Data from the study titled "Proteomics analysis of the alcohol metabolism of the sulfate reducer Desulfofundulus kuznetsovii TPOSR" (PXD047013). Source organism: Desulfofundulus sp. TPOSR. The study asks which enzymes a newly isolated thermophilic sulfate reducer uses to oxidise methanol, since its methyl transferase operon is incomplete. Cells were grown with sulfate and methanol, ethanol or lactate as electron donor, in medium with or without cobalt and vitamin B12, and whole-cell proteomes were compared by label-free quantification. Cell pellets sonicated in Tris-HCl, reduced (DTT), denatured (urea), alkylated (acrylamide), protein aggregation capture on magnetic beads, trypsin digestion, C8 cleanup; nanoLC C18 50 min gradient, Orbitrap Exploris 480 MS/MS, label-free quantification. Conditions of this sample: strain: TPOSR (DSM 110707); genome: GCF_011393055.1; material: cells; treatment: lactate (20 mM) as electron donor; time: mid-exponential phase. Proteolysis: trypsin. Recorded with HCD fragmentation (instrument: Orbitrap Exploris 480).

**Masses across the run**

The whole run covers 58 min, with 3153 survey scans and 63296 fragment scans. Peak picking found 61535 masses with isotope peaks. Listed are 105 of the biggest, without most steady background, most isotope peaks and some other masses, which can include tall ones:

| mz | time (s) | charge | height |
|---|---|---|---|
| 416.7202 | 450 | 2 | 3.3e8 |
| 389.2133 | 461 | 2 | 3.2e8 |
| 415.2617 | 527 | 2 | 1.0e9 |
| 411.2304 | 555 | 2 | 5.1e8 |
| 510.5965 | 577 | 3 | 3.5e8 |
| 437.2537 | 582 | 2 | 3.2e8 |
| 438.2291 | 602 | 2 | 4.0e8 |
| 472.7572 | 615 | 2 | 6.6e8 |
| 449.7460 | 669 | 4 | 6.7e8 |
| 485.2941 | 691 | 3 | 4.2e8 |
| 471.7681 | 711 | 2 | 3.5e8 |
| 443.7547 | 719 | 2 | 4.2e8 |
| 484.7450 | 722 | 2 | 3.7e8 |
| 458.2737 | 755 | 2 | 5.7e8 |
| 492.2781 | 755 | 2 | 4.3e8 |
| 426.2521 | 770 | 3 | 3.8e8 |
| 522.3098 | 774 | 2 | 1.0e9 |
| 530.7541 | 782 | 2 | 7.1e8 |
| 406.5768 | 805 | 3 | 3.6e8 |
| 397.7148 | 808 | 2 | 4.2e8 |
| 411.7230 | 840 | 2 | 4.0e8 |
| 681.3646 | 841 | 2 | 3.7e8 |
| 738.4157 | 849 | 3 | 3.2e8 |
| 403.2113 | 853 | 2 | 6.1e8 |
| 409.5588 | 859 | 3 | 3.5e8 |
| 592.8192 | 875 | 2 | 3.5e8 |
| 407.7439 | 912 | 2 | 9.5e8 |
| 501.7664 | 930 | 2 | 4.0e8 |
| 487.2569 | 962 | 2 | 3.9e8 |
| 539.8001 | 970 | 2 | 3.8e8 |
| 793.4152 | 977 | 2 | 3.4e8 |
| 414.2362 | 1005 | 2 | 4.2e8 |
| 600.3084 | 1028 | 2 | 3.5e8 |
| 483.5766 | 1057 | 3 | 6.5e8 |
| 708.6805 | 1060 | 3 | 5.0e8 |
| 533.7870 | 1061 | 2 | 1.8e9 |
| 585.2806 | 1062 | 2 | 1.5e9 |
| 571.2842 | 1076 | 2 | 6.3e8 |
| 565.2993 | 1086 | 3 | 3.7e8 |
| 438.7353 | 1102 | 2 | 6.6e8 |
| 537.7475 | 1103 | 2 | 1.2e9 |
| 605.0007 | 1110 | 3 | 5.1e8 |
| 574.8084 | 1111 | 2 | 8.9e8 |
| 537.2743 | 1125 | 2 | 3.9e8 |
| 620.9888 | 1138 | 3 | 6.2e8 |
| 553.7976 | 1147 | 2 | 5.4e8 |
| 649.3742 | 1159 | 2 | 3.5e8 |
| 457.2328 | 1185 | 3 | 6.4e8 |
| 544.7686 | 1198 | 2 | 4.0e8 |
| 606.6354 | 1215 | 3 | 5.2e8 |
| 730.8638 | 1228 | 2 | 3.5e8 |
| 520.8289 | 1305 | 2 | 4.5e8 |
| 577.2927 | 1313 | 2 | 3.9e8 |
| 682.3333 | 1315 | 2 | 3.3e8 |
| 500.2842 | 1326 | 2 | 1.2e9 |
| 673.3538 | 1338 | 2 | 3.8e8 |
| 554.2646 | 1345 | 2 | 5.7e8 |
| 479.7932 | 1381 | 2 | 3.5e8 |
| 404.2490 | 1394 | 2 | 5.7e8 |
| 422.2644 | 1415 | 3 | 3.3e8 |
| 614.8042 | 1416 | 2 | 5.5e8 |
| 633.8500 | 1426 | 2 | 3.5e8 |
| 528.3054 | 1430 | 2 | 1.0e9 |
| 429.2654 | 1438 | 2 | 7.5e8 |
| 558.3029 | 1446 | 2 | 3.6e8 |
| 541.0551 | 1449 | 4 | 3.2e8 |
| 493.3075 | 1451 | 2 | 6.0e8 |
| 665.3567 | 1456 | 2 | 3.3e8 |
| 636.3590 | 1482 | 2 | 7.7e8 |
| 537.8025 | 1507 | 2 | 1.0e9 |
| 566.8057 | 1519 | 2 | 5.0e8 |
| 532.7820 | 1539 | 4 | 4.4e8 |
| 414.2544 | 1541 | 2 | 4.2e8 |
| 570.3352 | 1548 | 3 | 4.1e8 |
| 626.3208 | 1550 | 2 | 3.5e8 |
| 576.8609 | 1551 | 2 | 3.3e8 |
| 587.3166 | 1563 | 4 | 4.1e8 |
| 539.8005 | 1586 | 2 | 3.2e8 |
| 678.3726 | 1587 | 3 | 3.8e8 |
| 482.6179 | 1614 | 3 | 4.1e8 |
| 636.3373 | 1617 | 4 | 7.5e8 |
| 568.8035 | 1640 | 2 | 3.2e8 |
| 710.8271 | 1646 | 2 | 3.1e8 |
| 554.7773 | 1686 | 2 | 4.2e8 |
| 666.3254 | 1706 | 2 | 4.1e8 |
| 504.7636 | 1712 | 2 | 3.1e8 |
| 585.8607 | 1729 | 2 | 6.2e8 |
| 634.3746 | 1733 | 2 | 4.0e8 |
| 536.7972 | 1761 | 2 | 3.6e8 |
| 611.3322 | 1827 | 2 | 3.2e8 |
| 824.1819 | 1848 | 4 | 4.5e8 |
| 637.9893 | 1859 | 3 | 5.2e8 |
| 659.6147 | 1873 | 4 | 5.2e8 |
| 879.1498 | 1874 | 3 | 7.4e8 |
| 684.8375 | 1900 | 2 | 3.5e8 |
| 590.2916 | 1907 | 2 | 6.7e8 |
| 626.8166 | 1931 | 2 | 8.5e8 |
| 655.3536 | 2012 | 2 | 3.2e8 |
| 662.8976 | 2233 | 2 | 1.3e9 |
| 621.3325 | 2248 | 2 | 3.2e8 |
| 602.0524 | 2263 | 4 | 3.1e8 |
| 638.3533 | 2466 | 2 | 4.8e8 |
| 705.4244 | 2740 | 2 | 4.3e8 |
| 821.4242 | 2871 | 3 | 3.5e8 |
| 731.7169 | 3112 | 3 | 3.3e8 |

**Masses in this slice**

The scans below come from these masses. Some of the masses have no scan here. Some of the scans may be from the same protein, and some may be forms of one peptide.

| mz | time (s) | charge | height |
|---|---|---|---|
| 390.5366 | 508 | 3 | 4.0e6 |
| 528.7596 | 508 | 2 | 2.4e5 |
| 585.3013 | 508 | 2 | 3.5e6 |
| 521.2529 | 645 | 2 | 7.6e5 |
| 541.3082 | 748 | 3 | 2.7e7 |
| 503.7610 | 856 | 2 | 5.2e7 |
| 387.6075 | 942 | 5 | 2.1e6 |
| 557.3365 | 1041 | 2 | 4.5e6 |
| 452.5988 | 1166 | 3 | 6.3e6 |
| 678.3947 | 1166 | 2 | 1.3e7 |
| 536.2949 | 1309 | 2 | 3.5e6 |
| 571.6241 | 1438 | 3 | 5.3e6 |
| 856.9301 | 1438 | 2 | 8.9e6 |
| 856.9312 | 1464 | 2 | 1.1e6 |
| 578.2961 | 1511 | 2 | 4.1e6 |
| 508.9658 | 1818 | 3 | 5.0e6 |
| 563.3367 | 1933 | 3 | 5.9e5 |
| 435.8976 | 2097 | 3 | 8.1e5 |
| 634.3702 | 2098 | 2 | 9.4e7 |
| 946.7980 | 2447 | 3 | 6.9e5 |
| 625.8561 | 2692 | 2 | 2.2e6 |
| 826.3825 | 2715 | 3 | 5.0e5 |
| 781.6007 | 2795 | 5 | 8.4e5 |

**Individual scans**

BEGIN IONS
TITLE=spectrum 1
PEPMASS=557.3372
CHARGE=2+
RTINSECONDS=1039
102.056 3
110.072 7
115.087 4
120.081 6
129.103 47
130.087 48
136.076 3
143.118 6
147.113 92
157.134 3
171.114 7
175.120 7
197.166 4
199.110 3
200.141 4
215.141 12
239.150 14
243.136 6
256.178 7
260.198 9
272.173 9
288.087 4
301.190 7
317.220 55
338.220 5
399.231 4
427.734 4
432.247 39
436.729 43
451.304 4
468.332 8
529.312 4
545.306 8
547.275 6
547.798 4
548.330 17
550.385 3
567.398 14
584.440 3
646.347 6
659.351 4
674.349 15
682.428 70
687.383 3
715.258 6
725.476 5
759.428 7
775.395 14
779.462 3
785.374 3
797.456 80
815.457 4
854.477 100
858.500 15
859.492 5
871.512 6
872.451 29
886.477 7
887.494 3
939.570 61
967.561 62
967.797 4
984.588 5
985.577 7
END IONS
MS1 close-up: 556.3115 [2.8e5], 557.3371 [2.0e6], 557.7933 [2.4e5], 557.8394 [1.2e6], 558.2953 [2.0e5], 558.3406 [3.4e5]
Fragment annotation: 147.11 (y1 +K) | 260.20 (y2 +I) | 317.22 (y3 +G) | 432.25 (y4 +D) | 547.28 (y5 +D) | 646.35 (y6 +V) | 759.43 (y7 +I) | 858.50 (y8 +V) | 256.18 (b2 +VR) | 468.33 (b4 +VI) | 567.40 (b5 +V) | 682.43 (b6 +D) | 797.46 (b7 +D) | 399.23 (b7^2) | 854.48 (b8 +G) | 967.56 (b9 +I) | 129.10 (y1-H2O) | 130.09 (y1-NH3) | 239.15 (b2-NH3) | 338.22 (b3-NH3) | 451.30 (b4-NH3) | 939.57 (a9) | 548.33 (prec-H2O^2) | 143.12 (internal GI-CO) | 171.11 (internal GI)
Possible sequences:
1. VRVIVDDGIK: near certain

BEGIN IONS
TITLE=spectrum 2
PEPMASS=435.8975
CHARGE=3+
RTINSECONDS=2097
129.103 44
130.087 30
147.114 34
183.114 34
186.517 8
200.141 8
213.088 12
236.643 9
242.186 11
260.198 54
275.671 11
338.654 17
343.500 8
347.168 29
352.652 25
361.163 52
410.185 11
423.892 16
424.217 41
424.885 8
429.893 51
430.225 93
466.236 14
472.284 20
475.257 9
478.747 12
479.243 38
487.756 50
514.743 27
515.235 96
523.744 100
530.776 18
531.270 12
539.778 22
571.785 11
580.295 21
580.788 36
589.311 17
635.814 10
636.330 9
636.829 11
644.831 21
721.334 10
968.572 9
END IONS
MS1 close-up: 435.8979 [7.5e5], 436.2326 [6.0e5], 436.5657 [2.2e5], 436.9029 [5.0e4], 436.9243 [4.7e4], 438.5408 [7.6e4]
Fragment annotation: 147.11 (y1 +K) | 260.20 (y2 +L) | 472.28 (y4 +PD) | 236.64 (y4^2) | 539.78 (y9^2) | 589.31 (y10^2 +V) | 721.33 (b6) | 129.10 (y1-H2O) | 130.09 (y1-NH3) | 242.19 (y2-H2O) | 530.78 (y9-H2O^2) | 531.27 (y9-NH3^2) | 424.22 (b4-NH3) | 200.14 (a2) | 429.89 (prec-H2O^3) | 430.23 (prec-NH3^3) | 213.09 (internal PD)
Possible sequences:
1. QVNVLELPDLK and a calcium ion in place of two protons (+37.947 Da), position not fixed by the fragments: very likely

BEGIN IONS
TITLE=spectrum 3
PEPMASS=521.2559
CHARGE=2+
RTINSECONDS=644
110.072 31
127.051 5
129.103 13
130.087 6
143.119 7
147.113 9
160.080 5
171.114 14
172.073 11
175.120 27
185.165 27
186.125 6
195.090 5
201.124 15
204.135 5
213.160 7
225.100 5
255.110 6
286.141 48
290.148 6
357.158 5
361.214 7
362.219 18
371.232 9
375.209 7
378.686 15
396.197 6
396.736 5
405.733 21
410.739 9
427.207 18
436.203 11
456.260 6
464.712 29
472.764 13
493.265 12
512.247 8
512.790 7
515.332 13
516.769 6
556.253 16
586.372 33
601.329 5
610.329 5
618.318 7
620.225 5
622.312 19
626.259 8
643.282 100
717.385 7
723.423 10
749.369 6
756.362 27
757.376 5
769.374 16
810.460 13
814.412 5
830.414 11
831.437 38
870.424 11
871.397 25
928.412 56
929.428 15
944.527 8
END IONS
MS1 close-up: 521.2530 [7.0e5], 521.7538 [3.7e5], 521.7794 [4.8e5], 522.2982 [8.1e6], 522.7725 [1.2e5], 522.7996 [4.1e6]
Fragment annotation: 175.12 (y1 +R) | 290.15 (y2 +D) | 427.21 (y3 +H) | 556.25 (y4 +E) | 643.28 (y5 +S) | 756.36 (y6 +I) | 378.69 (y6^2) | 871.40 (y7 +D) | 436.20 (y7^2) | 928.41 (y8 +G) | 464.71 (y8^2) | 171.11 (b2 +LG) | 286.14 (b3 +D) | 626.26 (y5-NH3) | 143.12 (a2) | 512.25 (prec-H2O^2) | 201.12 (internal IS) | 110.07 (imm. H)
Possible sequences:
1. LGDISEHDR: near certain

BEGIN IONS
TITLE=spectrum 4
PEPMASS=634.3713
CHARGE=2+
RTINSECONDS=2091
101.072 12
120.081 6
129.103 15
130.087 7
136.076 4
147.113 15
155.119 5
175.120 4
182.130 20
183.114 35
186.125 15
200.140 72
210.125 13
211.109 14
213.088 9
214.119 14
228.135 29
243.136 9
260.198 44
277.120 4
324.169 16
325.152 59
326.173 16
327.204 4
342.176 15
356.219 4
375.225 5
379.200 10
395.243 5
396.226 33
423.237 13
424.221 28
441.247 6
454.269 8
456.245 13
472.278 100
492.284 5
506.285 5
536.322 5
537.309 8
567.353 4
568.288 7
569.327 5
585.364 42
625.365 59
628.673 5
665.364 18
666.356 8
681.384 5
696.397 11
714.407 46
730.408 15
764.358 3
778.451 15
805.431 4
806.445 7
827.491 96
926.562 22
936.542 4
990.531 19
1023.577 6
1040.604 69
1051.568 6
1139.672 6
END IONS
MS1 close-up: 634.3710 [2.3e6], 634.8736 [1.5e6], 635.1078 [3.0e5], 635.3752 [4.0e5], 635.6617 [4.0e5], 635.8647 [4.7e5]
Compared with scan 2, the neutral mass is about 37.94 Da lighter. Shared peaks include scan 2's y1, y2 and y4.
Fragment annotation: 147.11 (y1 +K) | 260.20 (y2 +L) | 375.23 (y3 +D) | 472.28 (y4 +P) | 585.36 (y5 +L) | 714.41 (y6 +E) | 827.49 (y7 +L) | 926.56 (y8 +V) | 1040.60 (y9 +N) | 1139.67 (y10 +V) | 228.14 (b2 +QV) | 342.18 (b3 +N) | 441.25 (b4 +V) | 129.10 (y1-H2O) | 130.09 (y1-NH3) | 454.27 (y4-H2O) | 567.35 (y5-H2O) | 696.40 (y6-H2O) | 1023.58 (y9-NH3) | 210.13 (b2-H2O) | 211.11 (b2-NH3) | 324.17 (b3-H2O) | 325.15 (b3-NH3) | 423.24 (b4-H2O) | 424.22 (b4-NH3) | 536.32 (b5-H2O) | 537.31 (b5-NH3) | 665.36 (b6-H2O) | 778.45 (b7-H2O) | 990.53 (b9-H2O) | 101.07 (a1) | 200.14 (a2) | 625.37 (prec-H2O^2) | 186.13 (internal VN-CO) | 213.09 (internal PD) | 214.12 (internal VN) | 243.14 (internal LE) | 326.17 (internal LPD) | 327.20 (internal NVL) | 356.22 (internal LEL) | 456.25 (internal NVLE)
Possible sequences:
1. QVNVLELPDLK: near certain

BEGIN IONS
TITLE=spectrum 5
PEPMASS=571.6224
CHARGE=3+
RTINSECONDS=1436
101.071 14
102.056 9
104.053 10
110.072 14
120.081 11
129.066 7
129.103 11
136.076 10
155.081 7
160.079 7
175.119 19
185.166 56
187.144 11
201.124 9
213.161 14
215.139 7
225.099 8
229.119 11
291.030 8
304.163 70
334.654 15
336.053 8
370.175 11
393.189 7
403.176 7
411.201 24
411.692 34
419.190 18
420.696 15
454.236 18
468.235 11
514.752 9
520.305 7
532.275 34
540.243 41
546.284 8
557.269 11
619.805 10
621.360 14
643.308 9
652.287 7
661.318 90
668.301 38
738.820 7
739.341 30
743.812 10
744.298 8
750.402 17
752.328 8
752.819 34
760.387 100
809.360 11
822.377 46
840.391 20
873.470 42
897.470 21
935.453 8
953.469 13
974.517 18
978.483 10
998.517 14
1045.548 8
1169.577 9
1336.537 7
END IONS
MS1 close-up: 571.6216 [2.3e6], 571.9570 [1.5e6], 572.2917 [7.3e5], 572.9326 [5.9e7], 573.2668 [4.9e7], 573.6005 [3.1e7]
Fragment annotation: 175.12 (y1 +R) | 304.16 (y2 +E) | 419.19 (y3 +D) | 532.28 (y4 +I) | 661.32 (y5 +E) | 760.39 (y6 +V) | 873.47 (y7 +L) | 974.52 (y8 +T) | 1045.55 (y9 +A) | 225.10 (b2 +HS) | 411.20 (b4 +SV) | 540.24 (b5 +E) | 668.30 (b6 +Q) | 334.65 (b6^2) | 739.34 (b7 +A) | 370.18 (b7^2) | 840.39 (b8 +T) | 420.70 (b8^2) | 953.47 (b9 +L) | 643.31 (y5-H2O) | 393.19 (b4-H2O) | 822.38 (b8-H2O) | 411.69 (b8-H2O^2) | 935.45 (b9-H2O) | 468.24 (b9-H2O^2) | 185.17 (internal LV-CO) | 187.14 (internal TL-CO) | 201.12 (internal VE-CO) | 213.16 (internal LV) | 215.14 (internal TL) | 229.12 (internal VE) | 101.07 (imm. Q) | 102.06 (imm. E) | 110.07 (imm. H)
Possible sequences:
1. HSSVEQATLVEIDER: near certain

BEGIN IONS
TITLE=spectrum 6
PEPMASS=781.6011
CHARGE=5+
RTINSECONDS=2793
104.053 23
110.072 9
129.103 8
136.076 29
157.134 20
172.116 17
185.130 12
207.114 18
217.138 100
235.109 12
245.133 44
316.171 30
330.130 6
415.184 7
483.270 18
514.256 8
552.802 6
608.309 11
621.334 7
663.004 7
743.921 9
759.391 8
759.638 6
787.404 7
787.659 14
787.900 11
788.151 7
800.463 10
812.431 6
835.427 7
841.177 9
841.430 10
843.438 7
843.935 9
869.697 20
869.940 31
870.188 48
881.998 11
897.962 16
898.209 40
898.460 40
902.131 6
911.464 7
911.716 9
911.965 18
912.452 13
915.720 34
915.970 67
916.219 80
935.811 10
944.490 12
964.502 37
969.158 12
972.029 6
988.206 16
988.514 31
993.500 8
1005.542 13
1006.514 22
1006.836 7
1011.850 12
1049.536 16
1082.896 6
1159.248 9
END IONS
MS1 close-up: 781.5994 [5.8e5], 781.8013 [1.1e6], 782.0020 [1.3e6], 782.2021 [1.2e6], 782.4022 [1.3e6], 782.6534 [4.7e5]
Fragment annotation: 483.27 (y4) | 835.43 (y7 +NTH) | 552.80 (y10^2 +VGL) | 621.33 (y11^2 +H) | 843.44 (y15^2) | 911.97 (y16^2 +H) | 608.31 (y16^3) | 993.50 (y17^2 +Y) | 969.16 (y25^3) | 1011.85 (y26^3 +Q) | 1049.54 (y27^3 +I) | 1159.25 (y30^3 +DDV) | 245.13 (b2 +ML) | 316.17 (b3 +A) | 988.51 (y9-NH3) | 217.14 (a2) | 330.13 (internal DDV) | 415.18 (internal ALDD) | 104.05 (imm. M) | 110.07 (imm. H) | 136.08 (imm. Y) | 843.94 (y15^2 M+1)
Possible sequences:
1. MLALDDVIQTTVKDEFVYHEMIAHVGLNTHPNPR: very likely

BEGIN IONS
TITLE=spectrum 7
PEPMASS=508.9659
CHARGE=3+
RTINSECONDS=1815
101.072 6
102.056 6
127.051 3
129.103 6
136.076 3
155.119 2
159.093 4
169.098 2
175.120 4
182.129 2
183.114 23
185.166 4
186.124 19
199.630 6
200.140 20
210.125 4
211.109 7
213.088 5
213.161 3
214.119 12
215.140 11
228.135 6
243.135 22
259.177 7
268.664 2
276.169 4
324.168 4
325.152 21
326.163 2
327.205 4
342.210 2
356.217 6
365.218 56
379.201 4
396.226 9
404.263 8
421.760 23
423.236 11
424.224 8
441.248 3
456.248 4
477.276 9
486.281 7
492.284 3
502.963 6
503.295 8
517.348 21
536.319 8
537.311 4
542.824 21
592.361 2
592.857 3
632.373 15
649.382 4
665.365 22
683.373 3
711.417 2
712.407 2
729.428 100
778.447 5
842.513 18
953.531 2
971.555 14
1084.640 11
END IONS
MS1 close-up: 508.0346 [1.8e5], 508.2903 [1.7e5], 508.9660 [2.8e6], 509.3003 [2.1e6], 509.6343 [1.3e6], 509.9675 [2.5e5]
Against scan 4, the neutral mass is about 257.15 Da heavier. Recurring here: scan 4's b2 and b4. Moved by the same mass: scan 4's y1 to 404.26 (y3 here), y2 to 517.35 (y4 here), y3 to 632.37 (y5 here), y4 to 729.43 (y6 here), y5 to 842.51 (y7 here).
Fragment annotation: 404.26 (y3 +KT[+27.9949]K) | 517.35 (y4 +L) | 259.18 (y4^2) | 632.37 (y5 +D) | 729.43 (y6 +P) | 365.22 (y6^2) | 842.51 (y7 +L) | 421.76 (y7^2) | 971.56 (y8 +E) | 486.28 (y8^2) | 1084.64 (y9 +L) | 542.82 (y9^2) | 592.36 (y10^2 +V) | 649.38 (y11^2 +N) | 228.14 (b2 +QV) | 441.25 (b4 +NV) | 683.37 (b6 +LE) | 129.10 (y1-H2O) | 711.42 (y6-H2O) | 712.41 (y6-NH3) | 356.22 (y6-H2O^2) | 953.53 (y8-H2O) | 477.28 (y8-H2O^2) | 210.13 (b2-H2O) | 211.11 (b2-NH3) | 324.17 (b3-H2O) | 325.15 (b3-NH3) | 423.24 (b4-H2O) | 424.22 (b4-NH3) | 536.32 (b5-H2O) | 537.31 (b5-NH3) | 665.37 (b6-H2O) | 778.45 (b7-H2O) | 101.07 (a1) | 200.14 (a2) | 502.96 (prec-H2O^3) | 503.30 (prec-NH3^3) | 327.21 (internal NVL) | 342.21 (internal VLE) | 102.06 (imm. E)
Possible sequences:
1. QVNVLELPDLKT[+27.9949]K: very likely

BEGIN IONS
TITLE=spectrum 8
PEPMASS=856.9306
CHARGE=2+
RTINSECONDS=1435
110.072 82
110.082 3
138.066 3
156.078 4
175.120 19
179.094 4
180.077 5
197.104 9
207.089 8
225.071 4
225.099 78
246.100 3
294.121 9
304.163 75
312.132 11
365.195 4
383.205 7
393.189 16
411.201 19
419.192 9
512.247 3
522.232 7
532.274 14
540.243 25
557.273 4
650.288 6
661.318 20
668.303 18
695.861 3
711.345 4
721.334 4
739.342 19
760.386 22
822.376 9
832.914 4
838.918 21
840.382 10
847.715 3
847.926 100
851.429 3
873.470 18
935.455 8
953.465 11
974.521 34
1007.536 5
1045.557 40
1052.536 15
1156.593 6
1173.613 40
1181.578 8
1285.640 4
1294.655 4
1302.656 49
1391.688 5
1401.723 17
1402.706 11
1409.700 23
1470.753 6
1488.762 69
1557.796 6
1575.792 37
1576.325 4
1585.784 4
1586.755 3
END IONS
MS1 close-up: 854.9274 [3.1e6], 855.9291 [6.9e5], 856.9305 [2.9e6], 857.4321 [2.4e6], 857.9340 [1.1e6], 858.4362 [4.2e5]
The same neutral mass as scan 5, in a different charge state and at about the same time. The peaks in common include that scan's y2, y3, y4, y5, y6, y7, y8 and y9.
Fragment annotation: 175.12 (y1 +R) | 304.16 (y2 +E) | 419.19 (y3 +D) | 532.27 (y4 +I) | 661.32 (y5 +E) | 760.39 (y6 +V) | 873.47 (y7 +L) | 974.52 (y8 +T) | 1045.56 (y9 +A) | 1173.61 (y10 +Q) | 1302.66 (y11 +E) | 1401.72 (y12 +V) | 1488.76 (y13 +S) | 1575.79 (y14 +S) | 225.10 (b2 +HS) | 312.13 (b3 +S) | 411.20 (b4 +V) | 540.24 (b5 +E) | 668.30 (b6 +Q) | 739.34 (b7 +A) | 840.38 (b8 +T) | 953.47 (b9 +L) | 1052.54 (b10 +V) | 1181.58 (b11 +E) | 1294.66 (b12 +I) | 1409.70 (b13 +D) | 1156.59 (y10-NH3) | 1285.64 (y11-NH3) | 1470.75 (y13-H2O) | 1557.80 (y14-H2O) | 207.09 (b2-H2O) | 294.12 (b3-H2O) | 393.19 (b4-H2O) | 522.23 (b5-H2O) | 650.29 (b6-H2O) | 721.33 (b7-H2O) | 822.38 (b8-H2O) | 935.46 (b9-H2O) | 1391.69 (b13-H2O) | 197.10 (a2) | 383.21 (a4) | 512.25 (a5) | 711.35 (a7) | 847.93 (prec-H2O^2) | 110.07 (imm. H)
Possible sequences:
1. HSSVEQATLVEIDER: near certain

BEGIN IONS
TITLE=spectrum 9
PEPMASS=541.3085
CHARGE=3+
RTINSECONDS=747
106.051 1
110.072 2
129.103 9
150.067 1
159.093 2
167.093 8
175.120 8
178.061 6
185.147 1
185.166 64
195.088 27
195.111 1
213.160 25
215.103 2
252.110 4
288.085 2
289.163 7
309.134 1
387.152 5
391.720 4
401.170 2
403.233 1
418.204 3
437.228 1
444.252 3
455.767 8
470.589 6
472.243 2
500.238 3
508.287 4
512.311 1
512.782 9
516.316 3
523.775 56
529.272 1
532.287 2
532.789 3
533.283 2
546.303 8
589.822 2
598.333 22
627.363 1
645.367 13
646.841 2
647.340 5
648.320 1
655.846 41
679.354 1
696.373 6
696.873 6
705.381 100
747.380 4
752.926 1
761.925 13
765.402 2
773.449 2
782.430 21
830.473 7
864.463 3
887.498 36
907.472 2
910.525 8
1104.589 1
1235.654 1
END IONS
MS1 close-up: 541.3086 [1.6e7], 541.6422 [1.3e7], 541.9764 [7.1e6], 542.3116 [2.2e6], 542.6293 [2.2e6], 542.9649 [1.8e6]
Fragment annotation: 175.12 (y1 +R) | 289.16 (y2 +N) | 418.20 (y3 +E) | 546.30 (y4 +K) | 645.37 (y5 +V) | 782.43 (y6 +H) | 391.72 (y6^2) | 910.53 (y7 +K) | 455.77 (y7^2) | 512.31 (y8^2 +I) | 598.33 (y10^2 +DG) | 655.85 (y11^2 +D) | 705.38 (y12^2 +V) | 470.59 (y12^3) | 761.93 (y13^2 +I) | 508.29 (y13^3) | 213.16 (b2 +VI) | 529.27 (y4-NH3) | 627.36 (y5-H2O) | 765.40 (y6-NH3) | 589.82 (y10-NH3^2) | 646.84 (y11-H2O^2) | 647.34 (y11-NH3^2) | 696.37 (y12-H2O^2) | 696.87 (y12-NH3^2) | 752.93 (y13-H2O^2) | 185.17 (a2) | 215.10 (internal VD) | 288.09 (internal DDG) | 387.15 (internal VDDG) | 401.17 (internal DDGI) | 110.07 (imm. H)
Possible sequences:
1. VIVDDGIKHVKENR: near certain

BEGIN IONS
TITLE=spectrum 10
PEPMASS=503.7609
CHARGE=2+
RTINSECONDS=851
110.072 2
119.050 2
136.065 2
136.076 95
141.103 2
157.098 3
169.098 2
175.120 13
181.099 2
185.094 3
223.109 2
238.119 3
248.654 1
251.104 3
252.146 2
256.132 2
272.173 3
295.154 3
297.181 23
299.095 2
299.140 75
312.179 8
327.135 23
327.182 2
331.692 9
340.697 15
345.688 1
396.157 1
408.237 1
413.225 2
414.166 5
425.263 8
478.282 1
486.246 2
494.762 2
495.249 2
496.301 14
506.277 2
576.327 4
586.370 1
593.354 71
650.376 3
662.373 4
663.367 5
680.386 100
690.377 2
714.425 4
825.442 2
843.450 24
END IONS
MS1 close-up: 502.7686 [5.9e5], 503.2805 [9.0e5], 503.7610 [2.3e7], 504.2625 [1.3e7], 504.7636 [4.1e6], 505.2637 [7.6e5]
Fragment annotation: 175.12 (y1 +R) | 312.18 (y2 +H) | 425.26 (y3 +I) | 496.30 (y4 +A) | 248.65 (y4^2) | 593.35 (y5 +P) | 297.18 (y5^2) | 680.39 (y6 +S) | 340.70 (y6^2) | 843.45 (y7 +Y) | 327.14 (b2 +YY) | 414.17 (b3 +S) | 295.15 (y2-NH3) | 408.24 (y3-NH3) | 576.33 (y5-NH3) | 662.37 (y6-H2O) | 331.69 (y6-H2O^2) | 825.44 (y7-H2O) | 413.23 (y7-H2O^2) | 396.16 (b3-H2O) | 299.14 (a2) | 495.25 (prec-NH3^2) | 141.10 (internal PA-CO) | 157.10 (internal SP-CO) | 169.10 (internal PA) | 185.09 (internal SP) | 223.11 (internal YS-CO) | 238.12 (internal SPA-H2O) | 251.10 (internal YS) | 256.13 (internal SPA) | 110.07 (imm. H) | 136.08 (imm. Y)
Possible sequences:
1. YYSPAIHR: near certain

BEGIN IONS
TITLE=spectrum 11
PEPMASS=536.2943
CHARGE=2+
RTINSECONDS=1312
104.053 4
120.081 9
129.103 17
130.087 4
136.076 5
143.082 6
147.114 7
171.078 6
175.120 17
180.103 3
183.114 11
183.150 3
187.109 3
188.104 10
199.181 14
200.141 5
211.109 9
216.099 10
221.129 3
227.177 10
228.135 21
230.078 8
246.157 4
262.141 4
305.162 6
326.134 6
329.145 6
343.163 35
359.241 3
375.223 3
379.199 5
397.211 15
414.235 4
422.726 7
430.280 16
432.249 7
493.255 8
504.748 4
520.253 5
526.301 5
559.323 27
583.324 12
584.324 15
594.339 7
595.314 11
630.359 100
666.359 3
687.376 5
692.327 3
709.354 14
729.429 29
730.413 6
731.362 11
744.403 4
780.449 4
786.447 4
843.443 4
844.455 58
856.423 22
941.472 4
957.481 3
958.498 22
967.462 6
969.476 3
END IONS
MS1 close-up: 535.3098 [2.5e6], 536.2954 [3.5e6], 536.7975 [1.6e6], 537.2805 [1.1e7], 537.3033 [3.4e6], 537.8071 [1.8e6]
Fragment annotation: 175.12 (y1 +R) | 246.16 (y2 +A) | 359.24 (y3 +I) | 430.28 (y4 +A) | 559.32 (y5 +E) | 630.36 (y6 +A) | 729.43 (y7 +V) | 844.46 (y8 +D) | 958.50 (y9 +N) | 228.14 (b2 +LN) | 343.16 (b3 +D) | 941.47 (y9-NH3) | 211.11 (b2-NH3) | 326.13 (b3-NH3) | 200.14 (a2) | 230.08 (internal ND) | 329.15 (internal NDV)
Possible sequences:
1. LNDVAEAIAR: near certain

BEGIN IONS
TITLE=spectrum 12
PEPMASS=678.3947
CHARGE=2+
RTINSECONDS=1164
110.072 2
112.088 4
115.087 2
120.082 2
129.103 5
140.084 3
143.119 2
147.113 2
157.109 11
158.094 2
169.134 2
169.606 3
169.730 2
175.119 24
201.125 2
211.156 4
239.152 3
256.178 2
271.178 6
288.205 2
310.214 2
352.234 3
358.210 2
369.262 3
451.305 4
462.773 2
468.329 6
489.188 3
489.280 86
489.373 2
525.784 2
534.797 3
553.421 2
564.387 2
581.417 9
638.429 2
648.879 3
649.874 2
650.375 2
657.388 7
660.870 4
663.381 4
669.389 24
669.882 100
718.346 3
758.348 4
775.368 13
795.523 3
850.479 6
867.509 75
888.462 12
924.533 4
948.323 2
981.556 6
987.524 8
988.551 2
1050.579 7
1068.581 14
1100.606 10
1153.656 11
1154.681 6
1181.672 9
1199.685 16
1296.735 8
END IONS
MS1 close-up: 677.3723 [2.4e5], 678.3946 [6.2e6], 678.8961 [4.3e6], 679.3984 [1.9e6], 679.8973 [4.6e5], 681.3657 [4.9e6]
Fragment annotation: 175.12 (y1 +R) | 288.21 (y2 +I) | 489.28 (y5 +GGS) | 718.35 (y8 +GGD) | 775.37 (y9 +G) | 888.46 (y10 +I) | 987.52 (y11 +V) | 1100.61 (y12 +L) | 1199.69 (y13 +V) | 256.18 (b2 +RV) | 369.26 (b3 +L) | 468.33 (b4 +V) | 581.42 (b5 +I) | 638.43 (b6 +G) | 867.51 (b9 +GGD) | 924.53 (b10 +G) | 462.77 (b10^2) | 981.56 (b11 +G) | 1068.58 (b12 +S) | 534.80 (b12^2) | 1181.67 (b13 +I) | 157.11 (y1-H2O) | 158.09 (y1-NH3) | 271.18 (y2-NH3) | 358.21 (y3-NH3) | 758.35 (y9-NH3) | 239.15 (b2-NH3) | 352.23 (b3-NH3) | 451.31 (b4-NH3) | 564.39 (b5-NH3) | 850.48 (b9-NH3) | 1050.58 (b12-H2O) | 525.78 (b12-H2O^2) | 553.42 (a5) | 669.39 (prec-H2O^2) | 669.88 (prec-NH3^2) | 201.13 (internal SI) | 112.09 (imm. R-NH3)
Possible sequences:
1. RVLVIGGGDGGSIR: near certain

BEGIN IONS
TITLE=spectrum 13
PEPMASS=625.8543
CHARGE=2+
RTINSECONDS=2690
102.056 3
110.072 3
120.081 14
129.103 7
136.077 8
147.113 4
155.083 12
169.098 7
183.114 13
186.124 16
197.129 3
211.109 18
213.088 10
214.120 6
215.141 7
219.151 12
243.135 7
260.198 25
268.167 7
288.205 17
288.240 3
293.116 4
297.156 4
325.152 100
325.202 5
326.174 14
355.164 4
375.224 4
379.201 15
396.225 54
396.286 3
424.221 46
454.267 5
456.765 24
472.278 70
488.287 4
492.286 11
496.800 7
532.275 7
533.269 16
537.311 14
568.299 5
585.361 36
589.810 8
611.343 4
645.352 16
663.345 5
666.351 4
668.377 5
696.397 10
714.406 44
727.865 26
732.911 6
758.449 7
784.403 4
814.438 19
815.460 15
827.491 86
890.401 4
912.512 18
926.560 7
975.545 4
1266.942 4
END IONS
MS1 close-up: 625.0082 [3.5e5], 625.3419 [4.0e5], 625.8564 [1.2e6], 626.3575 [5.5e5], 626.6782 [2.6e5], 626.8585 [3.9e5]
Against scan 4, this peptide measures about 17.03 Da lighter. The peaks in common include that scan's y1, y2, y3, y4, y5, y6, y7 and y8. Shifted by that mass: scan 4's b4 to 424.22.
Fragment annotation: 147.11 (y1 +K) | 260.20 (y2 +L) | 375.22 (y3 +D) | 472.28 (y4 +P) | 585.36 (y5 +L) | 714.41 (y6 +E) | 827.49 (y7 +L) | 926.56 (y8 +V) | 211.11 (b2 +[-17.0265]-QV) | 325.15 (b3 +N) | 424.22 (b4 +V) | 537.31 (b5 +L) | 666.35 (b6 +E) | 129.10 (y1-H2O) | 454.27 (y4-H2O) | 696.40 (y6-H2O) | 183.11 (a2) | 297.16 (a3) | 396.23 (a4) | 186.12 (internal VN-CO) | 213.09 (internal PD) | 214.12 (internal VN) | 215.14 (internal LE-CO) | 243.14 (internal LE) | 326.17 (internal LPD) | 102.06 (imm. E)
Possible sequences:
1. [-17.0265]-QVNVLELPDLK: near certain

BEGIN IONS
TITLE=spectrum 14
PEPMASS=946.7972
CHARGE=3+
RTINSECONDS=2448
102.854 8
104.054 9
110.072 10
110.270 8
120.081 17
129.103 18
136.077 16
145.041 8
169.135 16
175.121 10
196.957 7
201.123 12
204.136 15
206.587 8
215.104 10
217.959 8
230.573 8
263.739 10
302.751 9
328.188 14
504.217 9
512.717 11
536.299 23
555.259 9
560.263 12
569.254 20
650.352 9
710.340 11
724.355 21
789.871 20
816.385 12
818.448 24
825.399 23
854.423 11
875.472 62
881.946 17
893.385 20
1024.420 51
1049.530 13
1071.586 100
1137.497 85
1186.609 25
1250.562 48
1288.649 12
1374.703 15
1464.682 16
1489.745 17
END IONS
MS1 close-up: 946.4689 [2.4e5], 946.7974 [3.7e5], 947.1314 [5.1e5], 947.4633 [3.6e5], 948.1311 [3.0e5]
Fragment annotation: 204.14 (y2 +GK) | 650.35 (y6) | 818.45 (y8 +PA) | 875.47 (y9 +G) | 1071.59 (y11 +PV) | 536.30 (y11^2) | 1186.61 (y12 +D) | 1374.70 (y14 +ST) | 1489.75 (y15 +D) | 893.39 (b7) | 1024.42 (b8 +M) | 512.72 (b8^2) | 1137.50 (b9 +I) | 569.25 (b9^2) | 1250.56 (b10 +I) | 1464.68 (b12 +VD) | 129.10 (y1-H2O) | 215.10 (internal VD) | 328.19 (internal IVD) | 104.05 (imm. M) | 120.08 (imm. F) | 136.08 (imm. Y)
Possible sequences:
1. ENRNTYDMIIVDSTDPVGPAEGLFGK: very likely

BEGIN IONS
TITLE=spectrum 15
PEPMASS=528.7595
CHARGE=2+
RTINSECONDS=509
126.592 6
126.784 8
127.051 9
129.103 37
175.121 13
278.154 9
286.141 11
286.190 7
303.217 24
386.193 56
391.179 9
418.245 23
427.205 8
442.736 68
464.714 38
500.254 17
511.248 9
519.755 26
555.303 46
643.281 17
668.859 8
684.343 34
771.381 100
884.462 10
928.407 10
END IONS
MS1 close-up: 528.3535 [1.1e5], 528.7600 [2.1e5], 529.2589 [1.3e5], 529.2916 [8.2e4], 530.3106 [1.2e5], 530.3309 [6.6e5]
Fragment annotation: 303.22 (y2 +RK) | 418.25 (y3 +D) | 555.30 (y4 +H) | 278.15 (y4^2) | 684.34 (y5 +E) | 771.38 (y6 +S) | 386.19 (y6^2) | 884.46 (y7 +I) | 442.74 (y7^2) | 500.25 (y8^2 +D) | 286.14 (b3 +GDI) | 129.10 (y1-H2O) | 286.19 (y2-NH3) | 519.76 (prec-H2O^2)
Possible sequences:
1. GDISEHDRK: near certain

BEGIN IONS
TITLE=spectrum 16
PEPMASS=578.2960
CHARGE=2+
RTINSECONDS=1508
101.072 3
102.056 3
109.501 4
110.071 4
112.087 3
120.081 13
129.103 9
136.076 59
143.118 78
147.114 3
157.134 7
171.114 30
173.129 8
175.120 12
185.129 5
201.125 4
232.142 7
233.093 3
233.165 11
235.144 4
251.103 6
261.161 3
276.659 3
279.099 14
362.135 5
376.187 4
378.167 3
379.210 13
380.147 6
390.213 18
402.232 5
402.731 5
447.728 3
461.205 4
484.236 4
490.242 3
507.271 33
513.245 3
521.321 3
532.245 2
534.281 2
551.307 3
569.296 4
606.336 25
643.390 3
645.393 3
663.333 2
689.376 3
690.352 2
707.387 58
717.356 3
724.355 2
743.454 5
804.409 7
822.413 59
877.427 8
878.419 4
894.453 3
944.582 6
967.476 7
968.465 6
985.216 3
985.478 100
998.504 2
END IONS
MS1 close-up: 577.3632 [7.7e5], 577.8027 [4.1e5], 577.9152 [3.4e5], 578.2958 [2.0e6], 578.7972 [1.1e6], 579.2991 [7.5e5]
Fragment annotation: 175.12 (y1 +R) | 232.14 (y2 +G) | 379.21 (y3 +F) | 507.27 (y4 +Q) | 606.34 (y5 +V) | 707.39 (y6 +T) | 822.41 (y7 +D) | 985.48 (y8 +Y) | 171.11 (b2 +AV) | 490.24 (y4-NH3) | 689.38 (y6-H2O) | 804.41 (y7-H2O) | 967.48 (y8-H2O) | 484.24 (y8-H2O^2) | 532.25 (b5-H2O) | 143.12 (a2) | 569.30 (prec-H2O^2) | 173.13 (internal TV-CO) | 201.13 (internal TV) | 251.10 (internal YD-CO) | 279.10 (internal YD) | 362.14 (internal YDT-H2O) | 378.17 (internal VYD) | 380.15 (internal YDT) | 101.07 (imm. Q) | 112.09 (imm. R-NH3) | 120.08 (imm. F) | 136.08 (imm. Y)
Possible sequences:
1. AVYDTVQFGR: near certain

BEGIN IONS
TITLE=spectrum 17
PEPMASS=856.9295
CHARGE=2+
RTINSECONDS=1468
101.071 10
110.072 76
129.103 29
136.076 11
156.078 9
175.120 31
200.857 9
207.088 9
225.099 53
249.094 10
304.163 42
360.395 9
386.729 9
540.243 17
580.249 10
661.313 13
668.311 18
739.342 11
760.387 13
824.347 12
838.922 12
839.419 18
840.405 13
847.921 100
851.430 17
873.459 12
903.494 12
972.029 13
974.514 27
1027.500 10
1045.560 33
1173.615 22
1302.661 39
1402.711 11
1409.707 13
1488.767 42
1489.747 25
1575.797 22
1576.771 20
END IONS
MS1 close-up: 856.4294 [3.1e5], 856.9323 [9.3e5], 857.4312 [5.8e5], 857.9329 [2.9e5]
Same neutral mass as scan 5, in a different charge state. Shared peaks include scan 5's b6, b7, y1, y2, y5, y6, y8 and y9.
Fragment annotation: 175.12 (y1 +R) | 304.16 (y2 +E) | 661.31 (y5 +EID) | 760.39 (y6 +V) | 974.51 (y8 +TL) | 1045.56 (y9 +A) | 1173.62 (y10 +Q) | 1302.66 (y11 +E) | 1488.77 (y13 +SV) | 1575.80 (y14 +S) | 225.10 (b2 +HS) | 540.24 (b5 +SVE) | 668.31 (b6 +Q) | 739.34 (b7 +A) | 1409.71 (b13) | 207.09 (b2-H2O) | 847.92 (prec-H2O^2) | 101.07 (imm. Q) | 110.07 (imm. H)
Possible sequences:
1. HSSVEQATLVEIDER: near certain

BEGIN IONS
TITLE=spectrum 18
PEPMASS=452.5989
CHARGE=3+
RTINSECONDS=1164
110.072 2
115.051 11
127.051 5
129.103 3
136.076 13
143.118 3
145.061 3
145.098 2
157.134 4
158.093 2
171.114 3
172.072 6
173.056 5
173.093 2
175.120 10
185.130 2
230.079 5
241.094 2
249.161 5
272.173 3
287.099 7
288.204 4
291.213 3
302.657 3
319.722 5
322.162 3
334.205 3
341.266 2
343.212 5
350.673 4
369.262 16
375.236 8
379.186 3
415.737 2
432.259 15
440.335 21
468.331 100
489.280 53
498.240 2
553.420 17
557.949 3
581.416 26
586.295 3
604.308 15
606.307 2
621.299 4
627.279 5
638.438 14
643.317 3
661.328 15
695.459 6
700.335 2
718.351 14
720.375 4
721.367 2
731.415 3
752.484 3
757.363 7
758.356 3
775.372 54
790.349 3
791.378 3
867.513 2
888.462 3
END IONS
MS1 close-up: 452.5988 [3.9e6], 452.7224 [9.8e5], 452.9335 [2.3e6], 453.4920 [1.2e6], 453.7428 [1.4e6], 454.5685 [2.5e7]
The same neutral mass as scan 12, at another charge and at about the same time. Shared peaks include scan 12's b6, b9, y1, y2, y5, y8, y9 and y10.
Fragment annotation: 175.12 (y1 +R) | 288.20 (y2 +I) | 375.24 (y3 +S) | 432.26 (y4 +G) | 489.28 (y5 +G) | 604.31 (y6 +D) | 302.66 (y6^2) | 661.33 (y7 +G) | 718.35 (y8 +G) | 775.37 (y9 +G) | 888.46 (y10 +I) | 369.26 (b3 +RVL) | 468.33 (b4 +V) | 581.42 (b5 +I) | 291.21 (b5^2) | 638.44 (b6 +G) | 319.72 (b6^2) | 695.46 (b7 +G) | 752.48 (b8 +G) | 867.51 (b9 +D) | 158.09 (y1-NH3) | 586.30 (y6-H2O) | 643.32 (y7-H2O) | 322.16 (y7-H2O^2) | 700.34 (y8-H2O) | 350.67 (y8-H2O^2) | 757.36 (y9-H2O) | 379.19 (y9-H2O^2) | 341.27 (a3) | 440.34 (a4) | 553.42 (a5) | 115.05 (internal GG) | 127.05 (internal GS-H2O) | 143.12 (internal IG-CO) | 145.06 (internal GS) | 171.11 (internal IG) | 172.07 (internal GGG) | 173.06 (internal GD) | 230.08 (internal GGD) | 287.10 (internal GGGD)
Possible sequences:
1. RVLVIGGGDGGSIR: near certain

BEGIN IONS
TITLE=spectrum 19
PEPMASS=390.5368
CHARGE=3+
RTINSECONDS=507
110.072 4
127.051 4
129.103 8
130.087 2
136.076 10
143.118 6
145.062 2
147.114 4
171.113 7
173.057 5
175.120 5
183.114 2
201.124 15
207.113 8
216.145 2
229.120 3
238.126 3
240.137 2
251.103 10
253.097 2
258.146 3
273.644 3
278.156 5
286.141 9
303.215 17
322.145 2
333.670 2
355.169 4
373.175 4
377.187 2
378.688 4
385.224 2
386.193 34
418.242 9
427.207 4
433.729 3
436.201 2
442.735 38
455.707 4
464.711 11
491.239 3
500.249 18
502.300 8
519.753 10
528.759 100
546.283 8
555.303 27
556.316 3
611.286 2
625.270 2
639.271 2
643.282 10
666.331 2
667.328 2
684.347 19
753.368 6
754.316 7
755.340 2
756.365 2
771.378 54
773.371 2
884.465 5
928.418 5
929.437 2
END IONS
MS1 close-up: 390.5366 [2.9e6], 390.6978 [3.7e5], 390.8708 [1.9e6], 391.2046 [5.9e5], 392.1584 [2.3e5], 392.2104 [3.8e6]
Against scan 15, this peptide measures about 113.08 Da heavier. The two peak together, so the shorter may have broken off the longer in the ion source. Recurring here: that scan's y4, y4^2, y5, y6, y6^2, y7, y7^2 and y8^2.
Fragment annotation: 147.11 (y1 +K) | 303.22 (y2 +R) | 418.24 (y3 +D) | 555.30 (y4 +H) | 278.16 (y4^2) | 684.35 (y5 +E) | 771.38 (y6 +S) | 386.19 (y6^2) | 884.47 (y7 +I) | 442.74 (y7^2) | 500.25 (y8^2 +D) | 528.76 (y9^2 +G) | 171.11 (b2 +LG) | 286.14 (b3 +D) | 129.10 (y1-H2O) | 130.09 (y1-NH3) | 666.33 (y5-H2O) | 333.67 (y5-H2O^2) | 753.37 (y6-H2O) | 377.19 (y6-H2O^2) | 433.73 (y7-H2O^2) | 491.24 (y8-H2O^2) | 519.75 (y9-H2O^2) | 143.12 (a2) | 258.15 (a3) | 145.06 (internal GD-CO) | 173.06 (internal GD) | 183.11 (internal IS-H2O) | 201.12 (internal IS) | 229.12 (internal DI) | 373.18 (internal GDIS) | 110.07 (imm. H)
Possible sequences:
1. LGDISEHDRK: near certain

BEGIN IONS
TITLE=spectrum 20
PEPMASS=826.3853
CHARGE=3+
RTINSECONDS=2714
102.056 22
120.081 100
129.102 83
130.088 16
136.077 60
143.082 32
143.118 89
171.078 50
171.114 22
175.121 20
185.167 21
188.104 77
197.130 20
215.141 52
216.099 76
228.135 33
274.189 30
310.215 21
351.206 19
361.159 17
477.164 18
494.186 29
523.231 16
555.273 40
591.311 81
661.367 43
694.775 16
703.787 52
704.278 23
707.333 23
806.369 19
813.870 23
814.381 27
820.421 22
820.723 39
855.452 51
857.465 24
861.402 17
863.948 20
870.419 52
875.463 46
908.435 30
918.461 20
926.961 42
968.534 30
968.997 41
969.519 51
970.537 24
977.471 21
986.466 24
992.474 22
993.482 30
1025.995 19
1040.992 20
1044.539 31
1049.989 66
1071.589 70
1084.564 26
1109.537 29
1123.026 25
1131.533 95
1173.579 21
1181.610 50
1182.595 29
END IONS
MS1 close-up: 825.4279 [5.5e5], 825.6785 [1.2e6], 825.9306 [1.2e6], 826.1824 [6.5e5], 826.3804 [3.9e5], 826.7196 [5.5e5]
Fragment annotation: 351.21 (y3 +FGK) | 875.46 (y9) | 1071.59 (y11 +PV) | 813.87 (y16^2) | 870.42 (y17^2 +I) | 926.96 (y18^2 +I) | 992.47 (y19^2 +M) | 1049.99 (y20^2 +D) | 1131.53 (y21^2 +Y) | 216.10 (b2 +NT) | 494.19 (b4 +YD) | 129.10 (y1-H2O) | 130.09 (y1-NH3) | 857.47 (y9-H2O) | 861.40 (y17-H2O^2) | 918.46 (y18-NH3^2) | 1040.99 (y20-H2O^2) | 1123.03 (y21-NH3^2) | 477.16 (b4-NH3) | 188.10 (a2) | 102.06 (imm. E) | 120.08 (imm. F) | 136.08 (imm. Y)
Possible sequences:
1. NTYDMIIVDSTDPVGPAEGLFGK + a potassium ion in place of a proton (+37.956 Da) (site open): toss-up

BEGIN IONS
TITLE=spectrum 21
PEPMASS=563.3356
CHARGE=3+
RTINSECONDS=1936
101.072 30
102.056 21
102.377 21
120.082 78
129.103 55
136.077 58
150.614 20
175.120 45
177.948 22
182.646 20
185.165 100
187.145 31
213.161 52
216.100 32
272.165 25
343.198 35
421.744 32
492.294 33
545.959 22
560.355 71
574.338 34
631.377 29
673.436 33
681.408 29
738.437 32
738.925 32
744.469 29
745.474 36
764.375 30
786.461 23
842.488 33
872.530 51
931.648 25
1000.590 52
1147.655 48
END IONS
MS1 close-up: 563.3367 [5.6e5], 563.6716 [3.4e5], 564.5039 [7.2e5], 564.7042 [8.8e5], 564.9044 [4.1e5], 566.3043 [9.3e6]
Fragment annotation: 175.12 (y1 +R) | 560.36 (y5) | 673.44 (y6 +I) | 744.47 (y7 +A) | 872.53 (y8 +Q) | 1000.59 (y9 +Q) | 1147.66 (y10 +F) | 574.34 (y10^2) | 681.41 (y12^2 +TL) | 213.16 (b2 +VL) | 272.17 (y5-NH3^2) | 492.29 (y9-NH3^2) | 786.46 (y14-NH3^2) | 185.17 (a2) | 216.10 (internal NT) | 101.07 (imm. Q) | 120.08 (imm. F)
Possible sequences:
1. VLNTLFQQAITVGKR: near certain

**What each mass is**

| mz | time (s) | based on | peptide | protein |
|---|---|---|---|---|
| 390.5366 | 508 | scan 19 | LGDISEHDRK | hemA |
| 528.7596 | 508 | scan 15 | GDISEHDRK | hemA |
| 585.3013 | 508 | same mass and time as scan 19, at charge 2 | LGDISEHDRK | hemA |
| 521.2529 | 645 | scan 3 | LGDISEHDR | hemA |
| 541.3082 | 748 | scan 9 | VIVDDGIKHVKENR | speE |
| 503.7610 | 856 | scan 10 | YYSPAIHR | speE |
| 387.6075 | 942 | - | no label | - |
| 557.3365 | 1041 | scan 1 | VRVIVDDGIK | speE |
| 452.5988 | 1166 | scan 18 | RVLVIGGGDGGSIR | speE |
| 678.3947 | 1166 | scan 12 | RVLVIGGGDGGSIR | speE |
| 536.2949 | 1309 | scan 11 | LNDVAEAIAR | hemA |
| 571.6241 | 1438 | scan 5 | HSSVEQATLVEIDER | speE |
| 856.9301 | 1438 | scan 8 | HSSVEQATLVEIDER | speE |
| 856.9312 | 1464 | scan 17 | HSSVEQATLVEIDER | speE |
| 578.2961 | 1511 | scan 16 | AVYDTVQFGR | speE |
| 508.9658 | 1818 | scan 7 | QVNVLELPDLKT[+27.9949]K | speE |
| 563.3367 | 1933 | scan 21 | VLNTLFQQAITVGKR | hemA |
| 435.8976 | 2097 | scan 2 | QVNVLELPDLK, carrying a calcium ion in place of two protons (+37.947 Da) at an undetermined site | speE |
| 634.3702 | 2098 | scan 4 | QVNVLELPDLK | speE |
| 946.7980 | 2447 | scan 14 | ENRNTYDMIIVDSTDPVGPAEGLFGK | speE |
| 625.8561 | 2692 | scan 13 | [-17.0265]-QVNVLELPDLK | speE |
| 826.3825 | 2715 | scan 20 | NTYDMIIVDSTDPVGPAEGLFGK with a potassium ion in place of a proton (+37.956 Da); the site is not settled (only a guess) | speE, if the peptide is right |
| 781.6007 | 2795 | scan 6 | MLALDDVIQTTVKDEFVYHEMIAHVGLNTHPNPR | speE |

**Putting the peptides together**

- Scans 1, 2, 4, 5, 6, 7, 8, 9, 10, 12, 13, 14, 16, 17 and 18: 10 peptides of Polyamine aminopropyltransferase (speE, A0A1M6L4E5, Desulfofundulus thermosubterraneus). These scans cover residues 34-91, 96-110, 131-169 and 241-261 of its 277 residues. Scan 20 may belong here too.
- Scans 3, 11, 15, 19 and 21: 5 peptides of Glutamyl-tRNA reductase (hemA, A0A1M6L6Y1, Desulfofundulus thermosubterraneus). These scans cover residues 137-151, 259-268 and 367-376 of its 441 residues.